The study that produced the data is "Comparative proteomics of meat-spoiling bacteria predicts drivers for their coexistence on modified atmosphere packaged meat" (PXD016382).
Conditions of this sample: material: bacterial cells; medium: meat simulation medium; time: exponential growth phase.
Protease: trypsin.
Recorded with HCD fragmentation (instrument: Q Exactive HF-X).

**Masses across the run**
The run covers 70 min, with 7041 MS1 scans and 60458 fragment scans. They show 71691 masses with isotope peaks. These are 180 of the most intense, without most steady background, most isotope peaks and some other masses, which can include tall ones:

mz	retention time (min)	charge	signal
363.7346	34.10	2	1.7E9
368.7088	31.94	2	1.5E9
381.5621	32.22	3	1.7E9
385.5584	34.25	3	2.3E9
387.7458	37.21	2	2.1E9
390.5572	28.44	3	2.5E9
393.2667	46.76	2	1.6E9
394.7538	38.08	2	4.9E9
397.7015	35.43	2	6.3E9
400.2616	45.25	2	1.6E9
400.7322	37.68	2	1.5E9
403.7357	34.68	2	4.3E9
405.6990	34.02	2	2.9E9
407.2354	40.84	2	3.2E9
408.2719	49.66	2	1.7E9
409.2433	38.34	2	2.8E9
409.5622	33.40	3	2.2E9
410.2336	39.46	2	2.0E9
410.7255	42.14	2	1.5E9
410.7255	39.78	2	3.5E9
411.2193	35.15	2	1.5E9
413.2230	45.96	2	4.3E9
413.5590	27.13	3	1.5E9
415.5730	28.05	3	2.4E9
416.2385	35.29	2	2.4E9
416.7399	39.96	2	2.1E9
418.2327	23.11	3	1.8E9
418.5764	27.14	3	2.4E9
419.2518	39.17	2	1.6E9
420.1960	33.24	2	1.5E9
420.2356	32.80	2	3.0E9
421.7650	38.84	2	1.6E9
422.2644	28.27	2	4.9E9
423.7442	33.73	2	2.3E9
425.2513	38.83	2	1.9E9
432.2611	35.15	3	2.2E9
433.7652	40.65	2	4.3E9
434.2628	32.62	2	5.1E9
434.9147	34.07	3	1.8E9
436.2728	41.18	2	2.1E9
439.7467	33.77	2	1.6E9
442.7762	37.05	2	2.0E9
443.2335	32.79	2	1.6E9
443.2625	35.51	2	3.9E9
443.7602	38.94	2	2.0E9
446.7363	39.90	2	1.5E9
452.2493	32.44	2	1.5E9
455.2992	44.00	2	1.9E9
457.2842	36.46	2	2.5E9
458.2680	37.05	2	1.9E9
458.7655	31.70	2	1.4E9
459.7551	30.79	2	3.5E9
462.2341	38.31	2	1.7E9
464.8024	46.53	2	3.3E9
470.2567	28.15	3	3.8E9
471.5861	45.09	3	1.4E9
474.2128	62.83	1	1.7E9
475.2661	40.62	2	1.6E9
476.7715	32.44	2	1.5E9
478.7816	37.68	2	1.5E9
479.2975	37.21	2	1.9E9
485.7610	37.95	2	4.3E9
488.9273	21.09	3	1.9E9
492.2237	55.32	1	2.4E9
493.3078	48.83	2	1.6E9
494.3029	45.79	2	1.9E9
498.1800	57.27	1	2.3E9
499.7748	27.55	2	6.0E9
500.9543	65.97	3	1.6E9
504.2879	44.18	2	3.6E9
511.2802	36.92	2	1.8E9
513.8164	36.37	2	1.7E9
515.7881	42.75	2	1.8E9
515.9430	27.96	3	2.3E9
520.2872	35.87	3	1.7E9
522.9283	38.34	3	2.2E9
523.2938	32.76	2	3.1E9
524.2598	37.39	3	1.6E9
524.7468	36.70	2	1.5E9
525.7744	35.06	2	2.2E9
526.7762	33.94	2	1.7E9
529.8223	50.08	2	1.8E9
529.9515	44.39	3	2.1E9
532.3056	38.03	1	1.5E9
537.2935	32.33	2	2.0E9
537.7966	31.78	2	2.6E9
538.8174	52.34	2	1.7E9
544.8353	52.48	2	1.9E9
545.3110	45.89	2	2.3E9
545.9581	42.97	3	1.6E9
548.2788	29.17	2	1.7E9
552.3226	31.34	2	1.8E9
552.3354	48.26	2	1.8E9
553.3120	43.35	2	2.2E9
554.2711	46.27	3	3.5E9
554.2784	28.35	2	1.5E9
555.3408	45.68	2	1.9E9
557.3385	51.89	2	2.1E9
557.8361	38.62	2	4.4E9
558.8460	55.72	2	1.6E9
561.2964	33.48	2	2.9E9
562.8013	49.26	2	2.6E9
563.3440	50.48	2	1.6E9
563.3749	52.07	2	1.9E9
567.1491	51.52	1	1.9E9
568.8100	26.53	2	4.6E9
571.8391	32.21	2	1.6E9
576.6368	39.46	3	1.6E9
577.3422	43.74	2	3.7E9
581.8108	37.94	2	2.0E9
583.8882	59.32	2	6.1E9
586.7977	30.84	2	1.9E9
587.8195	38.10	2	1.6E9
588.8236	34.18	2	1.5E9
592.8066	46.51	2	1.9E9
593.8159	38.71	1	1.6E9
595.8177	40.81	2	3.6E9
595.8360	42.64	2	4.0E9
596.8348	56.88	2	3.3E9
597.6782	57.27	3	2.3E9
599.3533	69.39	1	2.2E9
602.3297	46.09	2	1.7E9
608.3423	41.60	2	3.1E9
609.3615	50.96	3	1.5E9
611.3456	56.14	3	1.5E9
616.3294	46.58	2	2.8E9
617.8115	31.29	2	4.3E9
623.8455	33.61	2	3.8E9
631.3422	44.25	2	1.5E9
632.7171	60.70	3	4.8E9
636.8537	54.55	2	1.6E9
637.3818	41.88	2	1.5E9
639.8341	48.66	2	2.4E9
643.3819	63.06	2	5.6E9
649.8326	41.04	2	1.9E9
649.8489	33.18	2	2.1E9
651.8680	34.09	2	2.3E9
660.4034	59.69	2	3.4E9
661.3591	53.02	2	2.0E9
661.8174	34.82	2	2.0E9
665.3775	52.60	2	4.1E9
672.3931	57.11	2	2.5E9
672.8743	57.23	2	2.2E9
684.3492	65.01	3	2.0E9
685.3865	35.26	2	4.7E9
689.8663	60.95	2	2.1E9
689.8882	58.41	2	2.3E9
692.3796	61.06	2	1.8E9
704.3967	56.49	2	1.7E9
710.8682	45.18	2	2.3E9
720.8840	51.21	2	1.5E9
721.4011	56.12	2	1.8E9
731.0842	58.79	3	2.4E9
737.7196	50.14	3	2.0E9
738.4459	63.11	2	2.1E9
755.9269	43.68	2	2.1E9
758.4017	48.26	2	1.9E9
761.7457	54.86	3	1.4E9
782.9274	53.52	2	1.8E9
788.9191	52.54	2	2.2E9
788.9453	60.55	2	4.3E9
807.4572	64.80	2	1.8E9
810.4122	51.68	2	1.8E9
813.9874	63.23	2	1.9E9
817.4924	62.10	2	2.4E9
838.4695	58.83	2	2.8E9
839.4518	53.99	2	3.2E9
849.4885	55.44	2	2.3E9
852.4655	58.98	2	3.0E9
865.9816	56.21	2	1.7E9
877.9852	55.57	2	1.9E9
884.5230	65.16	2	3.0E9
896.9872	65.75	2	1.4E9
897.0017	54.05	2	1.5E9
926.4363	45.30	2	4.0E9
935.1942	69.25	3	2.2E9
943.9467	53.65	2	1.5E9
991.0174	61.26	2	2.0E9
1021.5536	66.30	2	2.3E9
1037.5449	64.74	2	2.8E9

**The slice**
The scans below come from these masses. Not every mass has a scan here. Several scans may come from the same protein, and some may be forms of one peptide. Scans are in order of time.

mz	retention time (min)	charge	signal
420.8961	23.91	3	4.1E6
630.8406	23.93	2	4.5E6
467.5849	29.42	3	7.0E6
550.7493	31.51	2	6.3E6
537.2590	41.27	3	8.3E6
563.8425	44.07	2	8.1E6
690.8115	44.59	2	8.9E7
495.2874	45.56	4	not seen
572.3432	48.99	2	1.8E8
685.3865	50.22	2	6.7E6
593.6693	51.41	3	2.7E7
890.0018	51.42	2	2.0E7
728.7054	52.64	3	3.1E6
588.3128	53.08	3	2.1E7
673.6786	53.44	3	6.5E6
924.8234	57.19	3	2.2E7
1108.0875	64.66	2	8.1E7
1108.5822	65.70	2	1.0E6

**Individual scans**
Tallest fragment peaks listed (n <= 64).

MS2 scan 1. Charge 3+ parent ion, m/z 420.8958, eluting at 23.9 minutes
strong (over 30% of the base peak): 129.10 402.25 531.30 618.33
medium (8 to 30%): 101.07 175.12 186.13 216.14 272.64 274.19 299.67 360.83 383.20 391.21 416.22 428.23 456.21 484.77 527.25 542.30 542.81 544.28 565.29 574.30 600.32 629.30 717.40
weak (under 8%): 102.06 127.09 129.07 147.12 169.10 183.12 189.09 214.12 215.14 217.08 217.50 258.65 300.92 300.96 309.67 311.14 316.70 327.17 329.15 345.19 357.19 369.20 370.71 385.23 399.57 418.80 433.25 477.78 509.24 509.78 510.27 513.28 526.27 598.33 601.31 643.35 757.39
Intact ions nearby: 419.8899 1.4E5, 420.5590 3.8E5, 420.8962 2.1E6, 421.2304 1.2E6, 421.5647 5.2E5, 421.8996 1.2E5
Candidate sequences:
1. SKEAQVSEQVR (confidence 0.99)
Assignments: 101.07: Imm-Q, 102.06: Imm-E, 175.12: y1, 189.09: internal SE-CO, 216.14: b2, 217.08: internal SE, 272.64: b5²⁺, 274.19: y2, 309.67: y5²⁺, 311.14: internal EAQ-H2O, 327.17: b3-H2O, 329.15: internal EAQ, 345.19: b3, 357.19: b7-NH3²⁺, 385.23: y3-NH3, 402.25: y3, 416.22: b4, 513.28: y4-H2O, 526.27: b5-H2O, 527.25: b5-NH3, 531.30: y4, 544.28: b5, 600.32: y5-H2O, 601.31: y5-NH3, 618.33: y5, 643.35: b6, 717.40: y6

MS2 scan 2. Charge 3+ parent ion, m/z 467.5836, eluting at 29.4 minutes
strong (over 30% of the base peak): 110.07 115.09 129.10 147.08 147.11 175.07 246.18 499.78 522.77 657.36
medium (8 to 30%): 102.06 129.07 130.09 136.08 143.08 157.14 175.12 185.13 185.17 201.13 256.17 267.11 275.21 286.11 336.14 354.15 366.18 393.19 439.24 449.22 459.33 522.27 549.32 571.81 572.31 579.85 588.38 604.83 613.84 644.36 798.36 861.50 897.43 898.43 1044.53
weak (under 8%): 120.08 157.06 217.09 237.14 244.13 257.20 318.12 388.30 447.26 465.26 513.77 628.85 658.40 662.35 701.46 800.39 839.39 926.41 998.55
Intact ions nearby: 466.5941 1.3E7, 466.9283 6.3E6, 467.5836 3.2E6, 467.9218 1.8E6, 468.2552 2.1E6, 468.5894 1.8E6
Candidate sequences:
1. SSEVHC(cam)IEAIKK (confidence 0.99)
Assignments: 102.06: Imm-E, 110.07: Imm-H, 129.10: y1-H2O, 130.09: y1-NH3, 147.08: a2, 147.11: y1, 157.06: b2-H2O, 175.07: b2, 257.20: y2-H2O, 275.21: y2, 286.11: b3-H2O, 366.18: internal EVH, 388.30: y3, 459.33: y4, 499.78: y8²⁺, 549.32: y9²⁺, 588.38: y5, 604.83: y10-H2O²⁺, 613.84: y10²⁺, 657.36: y11²⁺, 701.46: y6, 861.50: y7, 998.55: y8

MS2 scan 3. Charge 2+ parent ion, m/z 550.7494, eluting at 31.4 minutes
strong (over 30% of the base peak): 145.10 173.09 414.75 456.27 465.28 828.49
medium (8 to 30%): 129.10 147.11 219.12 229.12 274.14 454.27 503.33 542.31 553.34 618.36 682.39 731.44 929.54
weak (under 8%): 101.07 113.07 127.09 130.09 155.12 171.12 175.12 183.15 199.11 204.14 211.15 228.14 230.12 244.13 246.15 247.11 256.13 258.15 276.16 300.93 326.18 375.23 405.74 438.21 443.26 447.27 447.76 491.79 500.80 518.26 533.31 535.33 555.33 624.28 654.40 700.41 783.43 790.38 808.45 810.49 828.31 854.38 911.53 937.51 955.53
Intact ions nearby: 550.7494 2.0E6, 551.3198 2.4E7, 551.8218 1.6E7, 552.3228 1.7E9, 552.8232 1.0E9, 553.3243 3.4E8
Candidate sequences:
1. M(ox)VTEWGM(ox)SK (confidence 0.90)
Assignments: 130.09: y1-NH3, 147.11: y1, 219.12: a2, 247.11: b2, 624.28: y5, 854.38: y7

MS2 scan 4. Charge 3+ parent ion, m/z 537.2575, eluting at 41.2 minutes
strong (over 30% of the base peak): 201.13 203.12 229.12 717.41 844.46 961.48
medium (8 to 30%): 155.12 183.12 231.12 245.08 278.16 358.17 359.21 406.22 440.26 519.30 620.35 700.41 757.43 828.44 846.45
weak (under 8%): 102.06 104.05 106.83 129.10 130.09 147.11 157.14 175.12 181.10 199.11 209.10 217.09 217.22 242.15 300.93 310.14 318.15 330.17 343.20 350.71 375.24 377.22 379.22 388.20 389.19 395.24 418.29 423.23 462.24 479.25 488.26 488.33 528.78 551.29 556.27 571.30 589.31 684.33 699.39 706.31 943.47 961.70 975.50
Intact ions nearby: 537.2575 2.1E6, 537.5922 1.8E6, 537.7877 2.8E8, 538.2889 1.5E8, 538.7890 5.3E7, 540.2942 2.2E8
Candidate sequences:
1. TKIDMSDIDEATDR (confidence 0.90)
Assignments: 104.05: Imm-M, 175.12: y1, 440.26: b4-H2O, 462.24: y4, 571.30: b5-H2O, 589.31: b5, 706.31: y6

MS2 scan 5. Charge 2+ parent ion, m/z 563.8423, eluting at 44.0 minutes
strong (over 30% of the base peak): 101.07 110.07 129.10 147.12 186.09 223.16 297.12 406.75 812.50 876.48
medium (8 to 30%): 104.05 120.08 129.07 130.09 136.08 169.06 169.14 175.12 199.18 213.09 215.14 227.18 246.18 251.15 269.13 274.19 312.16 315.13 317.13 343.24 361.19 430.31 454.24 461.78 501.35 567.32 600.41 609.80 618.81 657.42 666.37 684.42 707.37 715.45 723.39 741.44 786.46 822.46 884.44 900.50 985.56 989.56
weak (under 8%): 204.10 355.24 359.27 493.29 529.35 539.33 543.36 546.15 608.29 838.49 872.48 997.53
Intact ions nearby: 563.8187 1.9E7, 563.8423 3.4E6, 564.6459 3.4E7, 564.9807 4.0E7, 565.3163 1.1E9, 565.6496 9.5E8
Candidate sequences:
1. LLNEGALVAAR (confidence 0.80)
Assignments: 175.12: y1, 199.18: a2, 227.18: b2, 529.35: y5, 657.42: y7, 786.46: y8, 900.50: y9

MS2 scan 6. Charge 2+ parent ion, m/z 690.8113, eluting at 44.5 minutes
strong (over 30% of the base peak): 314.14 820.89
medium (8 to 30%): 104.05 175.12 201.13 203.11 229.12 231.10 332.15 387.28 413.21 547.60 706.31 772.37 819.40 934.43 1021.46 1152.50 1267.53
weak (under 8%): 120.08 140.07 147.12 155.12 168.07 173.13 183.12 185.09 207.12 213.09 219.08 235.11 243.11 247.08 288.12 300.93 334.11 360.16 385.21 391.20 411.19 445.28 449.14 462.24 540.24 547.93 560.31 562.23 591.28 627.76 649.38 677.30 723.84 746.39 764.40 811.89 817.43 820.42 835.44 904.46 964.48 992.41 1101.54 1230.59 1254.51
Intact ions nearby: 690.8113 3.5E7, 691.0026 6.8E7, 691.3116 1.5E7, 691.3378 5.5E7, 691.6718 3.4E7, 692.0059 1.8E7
Against scan 4, this peptide measures about 229.14 Da lighter. Recurring here: scan 4's y1, y4 and y6. Moved by the same mass: scan 4's b5 to 360.16 (b3 here).
Candidate sequences:
1. IDMSDIDEATDR (confidence 0.99)
Assignments: 104.05: Imm-M, 175.12: y1, 201.13: a2, 229.12: b2, 288.12: internal ATD, 334.11: internal DMS, 360.16: b3, 391.20: y3, 449.14: internal DMSD, 462.24: y4, 562.23: b5, 591.28: y5, 706.31: y6, 819.40: y7, 934.43: y8, 1021.46: y9, 1152.50: y10, 1267.53: y11
Looks chimeric with: TETVPPTDEHEADFDIVR (3+), giving 231.10: b2, 332.15: b3, 387.28: y3, 649.38: y5, 764.40: y6, 835.44: y7, 964.48: y8, 1101.54: y9, 1230.59: y10

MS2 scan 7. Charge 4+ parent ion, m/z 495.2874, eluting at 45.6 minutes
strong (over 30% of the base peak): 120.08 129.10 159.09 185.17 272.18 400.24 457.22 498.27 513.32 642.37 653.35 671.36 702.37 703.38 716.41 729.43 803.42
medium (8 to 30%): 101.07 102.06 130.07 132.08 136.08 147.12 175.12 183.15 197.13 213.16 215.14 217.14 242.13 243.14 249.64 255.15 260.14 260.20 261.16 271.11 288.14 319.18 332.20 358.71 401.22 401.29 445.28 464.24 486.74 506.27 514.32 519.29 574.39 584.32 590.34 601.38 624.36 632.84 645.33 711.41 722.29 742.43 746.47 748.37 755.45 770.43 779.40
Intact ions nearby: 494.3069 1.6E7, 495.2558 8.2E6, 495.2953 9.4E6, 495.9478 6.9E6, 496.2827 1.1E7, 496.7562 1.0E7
Candidate sequences:
1. AKDILTEHEVQLGVIANK (confidence 0.90)
Assignments: 101.07: Imm-Q, 102.06: Imm-E, 129.10: y1-H2O, 147.12: y1, 261.16: y2, 332.20: y3, 445.28: y4, 601.38: y6, 632.84: b11²⁺
Looks chimeric with: TKVTIDALEIQPR (3+), giving 175.12: y1, 272.18: y2, 400.24: y3, 513.32: y4, 642.37: y5, 729.43: b7, 755.45: y6

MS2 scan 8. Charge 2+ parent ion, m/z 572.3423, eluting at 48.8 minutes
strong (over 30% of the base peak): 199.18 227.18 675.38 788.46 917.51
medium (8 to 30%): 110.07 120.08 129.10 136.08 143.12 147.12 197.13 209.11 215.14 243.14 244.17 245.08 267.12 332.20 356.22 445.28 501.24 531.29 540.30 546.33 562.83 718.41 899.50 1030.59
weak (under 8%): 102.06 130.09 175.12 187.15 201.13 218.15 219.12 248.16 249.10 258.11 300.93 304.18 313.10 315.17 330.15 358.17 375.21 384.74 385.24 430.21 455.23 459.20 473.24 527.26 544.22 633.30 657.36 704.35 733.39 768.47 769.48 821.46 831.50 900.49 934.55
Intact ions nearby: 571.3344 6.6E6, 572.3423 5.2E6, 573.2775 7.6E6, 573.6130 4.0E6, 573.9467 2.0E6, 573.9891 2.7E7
Candidate sequences:
1. LLEIETLNAK (confidence 0.99)
Assignments: 102.06: Imm-E, 129.10: y1-H2O, 130.09: y1-NH3, 147.12: y1, 187.15: internal TL-CO, 197.13: internal TL-H2O, 199.18: a2, 201.13: y2-NH3, 215.14: internal TL, 218.15: y2, 227.18: b2, 243.14: internal LE, 315.17: y3-NH3, 332.20: y3, 356.22: b3, 445.28: y4, 546.33: y5, 657.36: y6-H2O, 675.38: y6, 788.46: y7, 899.50: y8-H2O, 900.49: y8-NH3, 917.51: y8, 1030.59: y9

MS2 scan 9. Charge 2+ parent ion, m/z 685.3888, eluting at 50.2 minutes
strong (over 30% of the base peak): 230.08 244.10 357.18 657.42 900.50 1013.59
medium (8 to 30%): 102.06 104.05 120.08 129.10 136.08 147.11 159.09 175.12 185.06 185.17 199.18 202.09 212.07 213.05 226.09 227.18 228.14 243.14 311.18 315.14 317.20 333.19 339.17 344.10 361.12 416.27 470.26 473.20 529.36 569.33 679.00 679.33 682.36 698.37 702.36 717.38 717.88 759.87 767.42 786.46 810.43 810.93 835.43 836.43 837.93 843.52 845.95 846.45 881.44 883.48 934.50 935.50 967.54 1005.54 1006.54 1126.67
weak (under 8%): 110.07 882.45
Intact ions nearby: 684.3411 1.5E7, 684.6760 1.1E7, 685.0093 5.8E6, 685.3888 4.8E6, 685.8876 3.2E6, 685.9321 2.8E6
Candidate sequences:
1. ENLLNEGALVAAR (confidence 0.99)
Assignments: 102.06: a1, 175.12: y1, 199.18: internal LL-CO, 226.09: b2-H2O, 227.18: internal LL, 228.14: internal NL, 244.10: b2, 317.20: y3, 339.17: b3-H2O, 357.18: b3, 416.27: y4, 529.36: y5, 657.42: y7, 786.46: y8, 883.48: y9-NH3, 900.50: y9, 1013.59: y10, 1126.67: y11

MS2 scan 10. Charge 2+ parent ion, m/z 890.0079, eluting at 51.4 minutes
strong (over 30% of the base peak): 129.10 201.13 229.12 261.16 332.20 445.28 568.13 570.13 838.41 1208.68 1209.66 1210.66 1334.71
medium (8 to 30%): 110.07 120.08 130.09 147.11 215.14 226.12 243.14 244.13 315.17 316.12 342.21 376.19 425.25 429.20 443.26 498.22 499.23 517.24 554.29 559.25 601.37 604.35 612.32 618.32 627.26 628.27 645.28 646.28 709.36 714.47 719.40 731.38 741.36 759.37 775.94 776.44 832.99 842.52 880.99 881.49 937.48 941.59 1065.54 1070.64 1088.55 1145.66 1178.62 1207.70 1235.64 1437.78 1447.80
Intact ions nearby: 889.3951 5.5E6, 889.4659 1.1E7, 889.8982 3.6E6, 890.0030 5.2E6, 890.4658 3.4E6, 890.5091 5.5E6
Relative to scan 7, the neutral mass is about 199.12 Da lighter. Recurring here: that scan's y1, y2, y3, y4 and y6.
Candidate sequences:
1. DILTEHEVQLGVIANK (confidence 0.90)
Assignments: 110.07: Imm-H, 129.10: y1-H2O, 130.09: y1-NH3, 147.11: y1, 201.13: a2, 215.14: internal LT, 229.12: b2, 244.13: y2-NH3, 261.16: y2, 315.17: y3-NH3, 332.20: y3, 342.21: b3, 425.25: b4-H2O, 443.26: b4, 445.28: y4, 554.29: b5-H2O, 601.37: y6, 604.35: y11²⁺, 618.32: b11²⁺, 709.36: b6, 714.47: y7, 719.40: y13²⁺, 775.94: y14²⁺, 776.44: y14²⁺ isotope, 838.41: b7, 842.52: y8, 880.99: parent-H2O²⁺, 881.49: parent-NH3²⁺, 937.48: b8, 941.59: y9, 1065.54: b9, 1070.64: y10, 1178.62: b10, 1207.70: y11, 1235.64: b11, 1334.71: b12, 1437.78: y13, 1447.80: b13

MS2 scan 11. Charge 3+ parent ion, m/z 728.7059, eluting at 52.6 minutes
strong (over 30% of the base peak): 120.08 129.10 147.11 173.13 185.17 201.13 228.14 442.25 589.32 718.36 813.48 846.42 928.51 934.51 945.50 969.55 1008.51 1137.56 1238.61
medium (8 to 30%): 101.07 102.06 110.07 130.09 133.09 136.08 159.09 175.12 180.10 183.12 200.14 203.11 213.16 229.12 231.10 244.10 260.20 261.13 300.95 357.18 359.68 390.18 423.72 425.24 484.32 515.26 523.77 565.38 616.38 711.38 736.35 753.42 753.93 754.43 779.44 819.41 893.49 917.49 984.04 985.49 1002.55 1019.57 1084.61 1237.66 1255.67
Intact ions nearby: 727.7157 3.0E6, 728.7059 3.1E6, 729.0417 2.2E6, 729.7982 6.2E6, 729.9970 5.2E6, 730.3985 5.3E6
Candidate sequences:
1. DRAVFEQVTEDNYNELLK isolated at M+1 (confidence 0.99)
Assignments: 101.07: Imm-Q, 102.06: Imm-E, 120.08: Imm-F, 129.10: y1-H2O, 130.09: y1-NH3, 136.08: Imm-Y, 147.11: y1, 260.20: y2, 357.18: internal EQV, 359.68: b6²⁺, 423.72: b7²⁺, 442.25: b4, 484.32: y4-H2O, 515.26: b9-NH3²⁺, 523.77: b9²⁺, 589.32: b5, 718.36: b6, 779.44: y6, 846.42: b7, 893.49: y7, 917.49: a8, 945.50: b8, 1008.51: y8, 1137.56: y9, 1238.61: y10

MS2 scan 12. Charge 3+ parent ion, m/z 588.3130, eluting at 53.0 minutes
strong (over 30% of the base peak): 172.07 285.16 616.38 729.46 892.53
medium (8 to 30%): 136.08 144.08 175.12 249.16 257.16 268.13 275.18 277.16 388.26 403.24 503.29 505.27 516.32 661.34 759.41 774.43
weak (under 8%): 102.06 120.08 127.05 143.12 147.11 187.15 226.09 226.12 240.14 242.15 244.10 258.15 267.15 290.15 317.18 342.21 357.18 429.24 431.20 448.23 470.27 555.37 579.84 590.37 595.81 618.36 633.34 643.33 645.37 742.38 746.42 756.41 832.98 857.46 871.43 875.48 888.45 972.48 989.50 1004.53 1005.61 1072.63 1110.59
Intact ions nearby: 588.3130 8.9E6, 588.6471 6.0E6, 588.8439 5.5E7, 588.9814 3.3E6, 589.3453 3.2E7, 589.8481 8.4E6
Candidate sequences:
1. EDRFLLTENELLDR (confidence 0.99)
Assignments: 102.06: a1, 120.08: Imm-F, 175.12: y1, 290.15: y2, 342.21: internal LLD, 357.18: internal NEL, 403.24: y3, 429.24: b7-H2O²⁺, 470.27: internal NELL, 516.32: y4, 643.33: b5-H2O, 645.37: y5, 661.34: b5, 742.38: y6-NH3, 756.41: b6-H2O, 759.41: y6, 774.43: b6, 857.46: b7-H2O, 871.43: y7-NH3, 875.48: b7, 888.45: y7, 972.48: y8-NH3, 989.50: y8, 1004.53: b8
Looks chimeric with: NGIYIIDLQK (2+), giving 147.11: y1, 172.07: b2, 275.18: y2, 285.16: b3, 388.26: y3, 448.23: b4, 503.29: y4, 616.38: y5, 729.46: y6, 892.53: y7, 1005.61: y8

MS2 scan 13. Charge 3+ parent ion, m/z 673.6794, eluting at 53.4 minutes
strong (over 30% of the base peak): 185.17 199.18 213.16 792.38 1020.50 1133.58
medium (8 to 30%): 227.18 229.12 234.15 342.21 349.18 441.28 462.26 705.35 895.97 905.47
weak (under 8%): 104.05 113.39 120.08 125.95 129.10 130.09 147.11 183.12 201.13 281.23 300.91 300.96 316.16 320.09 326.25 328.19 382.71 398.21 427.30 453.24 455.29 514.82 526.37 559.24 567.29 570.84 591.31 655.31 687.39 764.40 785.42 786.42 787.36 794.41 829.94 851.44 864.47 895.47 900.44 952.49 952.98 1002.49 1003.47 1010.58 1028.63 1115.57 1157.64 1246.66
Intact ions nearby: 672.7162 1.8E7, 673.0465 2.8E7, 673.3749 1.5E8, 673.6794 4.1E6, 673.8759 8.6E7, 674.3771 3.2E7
Candidate sequences:
1. IDMSDIDEATDRVIAGPAK isolated at M+2 (confidence 0.25)
Assignments: 104.05: Imm-M, 130.09: y1-NH3, 147.11: y1, 201.13: a2, 229.12: b2, 900.44: b17²⁺, 1010.58: y10-NH3

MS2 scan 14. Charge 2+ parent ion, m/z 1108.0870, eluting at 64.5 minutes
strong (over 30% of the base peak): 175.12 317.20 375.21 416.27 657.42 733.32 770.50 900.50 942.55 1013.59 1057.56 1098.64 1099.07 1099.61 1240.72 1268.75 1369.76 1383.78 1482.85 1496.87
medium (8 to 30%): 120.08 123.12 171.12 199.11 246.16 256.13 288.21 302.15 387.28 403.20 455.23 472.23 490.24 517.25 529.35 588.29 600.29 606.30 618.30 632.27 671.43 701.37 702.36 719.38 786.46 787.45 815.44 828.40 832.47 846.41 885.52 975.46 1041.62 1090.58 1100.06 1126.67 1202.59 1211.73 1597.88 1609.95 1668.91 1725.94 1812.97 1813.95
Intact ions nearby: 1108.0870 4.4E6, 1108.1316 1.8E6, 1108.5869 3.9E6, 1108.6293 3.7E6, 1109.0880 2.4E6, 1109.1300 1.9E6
Relative to scan 9, this peptide measures about 845.40 Da heavier. The peaks in common include scan 9's y3, y4, y5, y7, y8, y9, y10 and y11. Shifted by that mass: scan 9's b3 to 1202.59 (b12 here).
Candidate sequences:
1. TPGFSGADLENLLNEGALVAAR (confidence 0.99)
Assignments: 120.08: Imm-F, 171.12: a2, 175.12: y1, 199.11: b2, 246.16: y2, 256.13: b3, 302.15: internal PGF, 317.20: y3, 375.21: a4, 403.20: b4, 416.27: y4, 472.23: b5-H2O, 490.24: b5, 529.35: y5, 600.29: b7-H2O, 618.30: b7, 657.42: y7, 733.32: b8, 786.46: y8, 828.40: b9-H2O, 846.41: b9, 900.50: y9, 975.46: b10, 1013.59: y10, 1057.56: y21²⁺, 1099.07: parent-H2O²⁺, 1126.67: y11, 1202.59: b12, 1240.72: y12, 1369.76: y13, 1482.85: y14, 1597.88: y15, 1668.91: y16, 1725.94: y17, 1812.97: y18

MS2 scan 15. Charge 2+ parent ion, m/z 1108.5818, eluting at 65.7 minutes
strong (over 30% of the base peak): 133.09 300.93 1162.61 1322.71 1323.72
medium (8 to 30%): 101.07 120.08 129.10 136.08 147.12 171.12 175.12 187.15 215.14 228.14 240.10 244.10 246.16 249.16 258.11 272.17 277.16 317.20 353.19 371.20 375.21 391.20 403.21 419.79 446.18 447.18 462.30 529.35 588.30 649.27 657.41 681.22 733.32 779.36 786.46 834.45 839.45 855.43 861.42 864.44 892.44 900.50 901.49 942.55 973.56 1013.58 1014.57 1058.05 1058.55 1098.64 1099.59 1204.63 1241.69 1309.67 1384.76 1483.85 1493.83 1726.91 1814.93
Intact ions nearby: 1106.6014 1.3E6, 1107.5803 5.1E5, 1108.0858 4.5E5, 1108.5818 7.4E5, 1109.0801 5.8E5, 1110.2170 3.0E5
Against scan 14, the neutral mass is about 0.99 Da heavier. Shared peaks include that scan's b4, b8, y1, y2, y3, y5, y7 and y8. Moved by the same mass: scan 14's y9 to 901.49, y10 to 1014.57, y12 to 1241.69, y14 to 1483.85, y17 to 1726.91.
Candidate sequences:
1. TPGFSGADLENLLN(deam)EGALVAAR (confidence 0.70)
2. TPGFSGADLEN(deam)LLNEGALVAAR (confidence 0.25)
Same sequence; the site is what is uncertain.
Assignments (top candidate): 120.08: Imm-F, 171.12: a2, 175.12: y1, 228.14: a3, 240.10: internal EGA-H2O, 244.10: internal GAD, 246.16: y2, 258.11: internal EGA, 317.20: y3, 371.20: internal EGAL, 375.21: a4, 403.21: b4, 529.35: y5, 657.41: y7, 733.32: b8, 786.46: y8, 901.49: y9, 1014.57: y10, 1058.05: y21²⁺, 1058.55: y21²⁺ isotope, 1099.59: parent-H2O²⁺, 1241.69: y12, 1483.85: y14, 1726.91: y17

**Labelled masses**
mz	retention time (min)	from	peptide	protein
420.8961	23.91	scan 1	SKEAQVSEQVR	MarR family transcriptional regulator (A0A1D2KIB3)
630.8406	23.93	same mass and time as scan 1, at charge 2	SKEAQVSEQVR	MarR family transcriptional regulator (A0A1D2KIB3)
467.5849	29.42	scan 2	SSEVHC(cam)IEAIKK	MarR family transcriptional regulator (A0A1D2KIB3)
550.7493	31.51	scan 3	M(ox)VTEWGM(ox)SK	ftsH
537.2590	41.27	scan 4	TKIDMSDIDEATDR	ftsH
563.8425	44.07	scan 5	LLNEGALVAAR (uncertain)	ftsH, if the peptide is right
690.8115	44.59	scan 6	IDMSDIDEATDR	ftsH
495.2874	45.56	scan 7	AKDILTEHEVQLGVIANK	ftsH
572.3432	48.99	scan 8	LLEIETLNAK	ftsH
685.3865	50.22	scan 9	ENLLNEGALVAAR	ftsH
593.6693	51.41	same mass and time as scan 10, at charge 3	DILTEHEVQLGVIANK	ftsH
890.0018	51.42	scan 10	DILTEHEVQLGVIANK	ftsH
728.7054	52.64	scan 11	DRAVFEQVTEDNYNELLK isolated at M+1	MarR family transcriptional regulator (A0A1D2KIB3)
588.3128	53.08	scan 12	EDRFLLTENELLDR	ftsH
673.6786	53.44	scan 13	IDMSDIDEATDRVIAGPAK isolated at M+2 (only a guess)	ftsH, if the peptide is right
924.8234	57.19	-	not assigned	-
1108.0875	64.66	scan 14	TPGFSGADLENLLNEGALVAAR	ftsH
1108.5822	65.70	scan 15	TPGFSGADLENLLN(deam)EGALVAAR (site uncertain)	ftsH

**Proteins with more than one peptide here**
- Scans 1, 2 and 11: 3 peptides of MarR family transcriptional regulator (CNY62_00785, A0A1D2KIB3). These scans cover residues 2-12, 35-46 and 117-134 of its 155 residues.
- Scans 3, 4, 6, 7, 8, 9, 10, 12, 14 and 15: 9 peptides of ATP-dependent zinc metalloprotease FtsH (ftsH, A0A1D2KGM4). These scans cover residues 373-394, 398-411, 472-485, 521-529 and 578-605 of its 676 residues. Scans 5 and 13 may belong here too.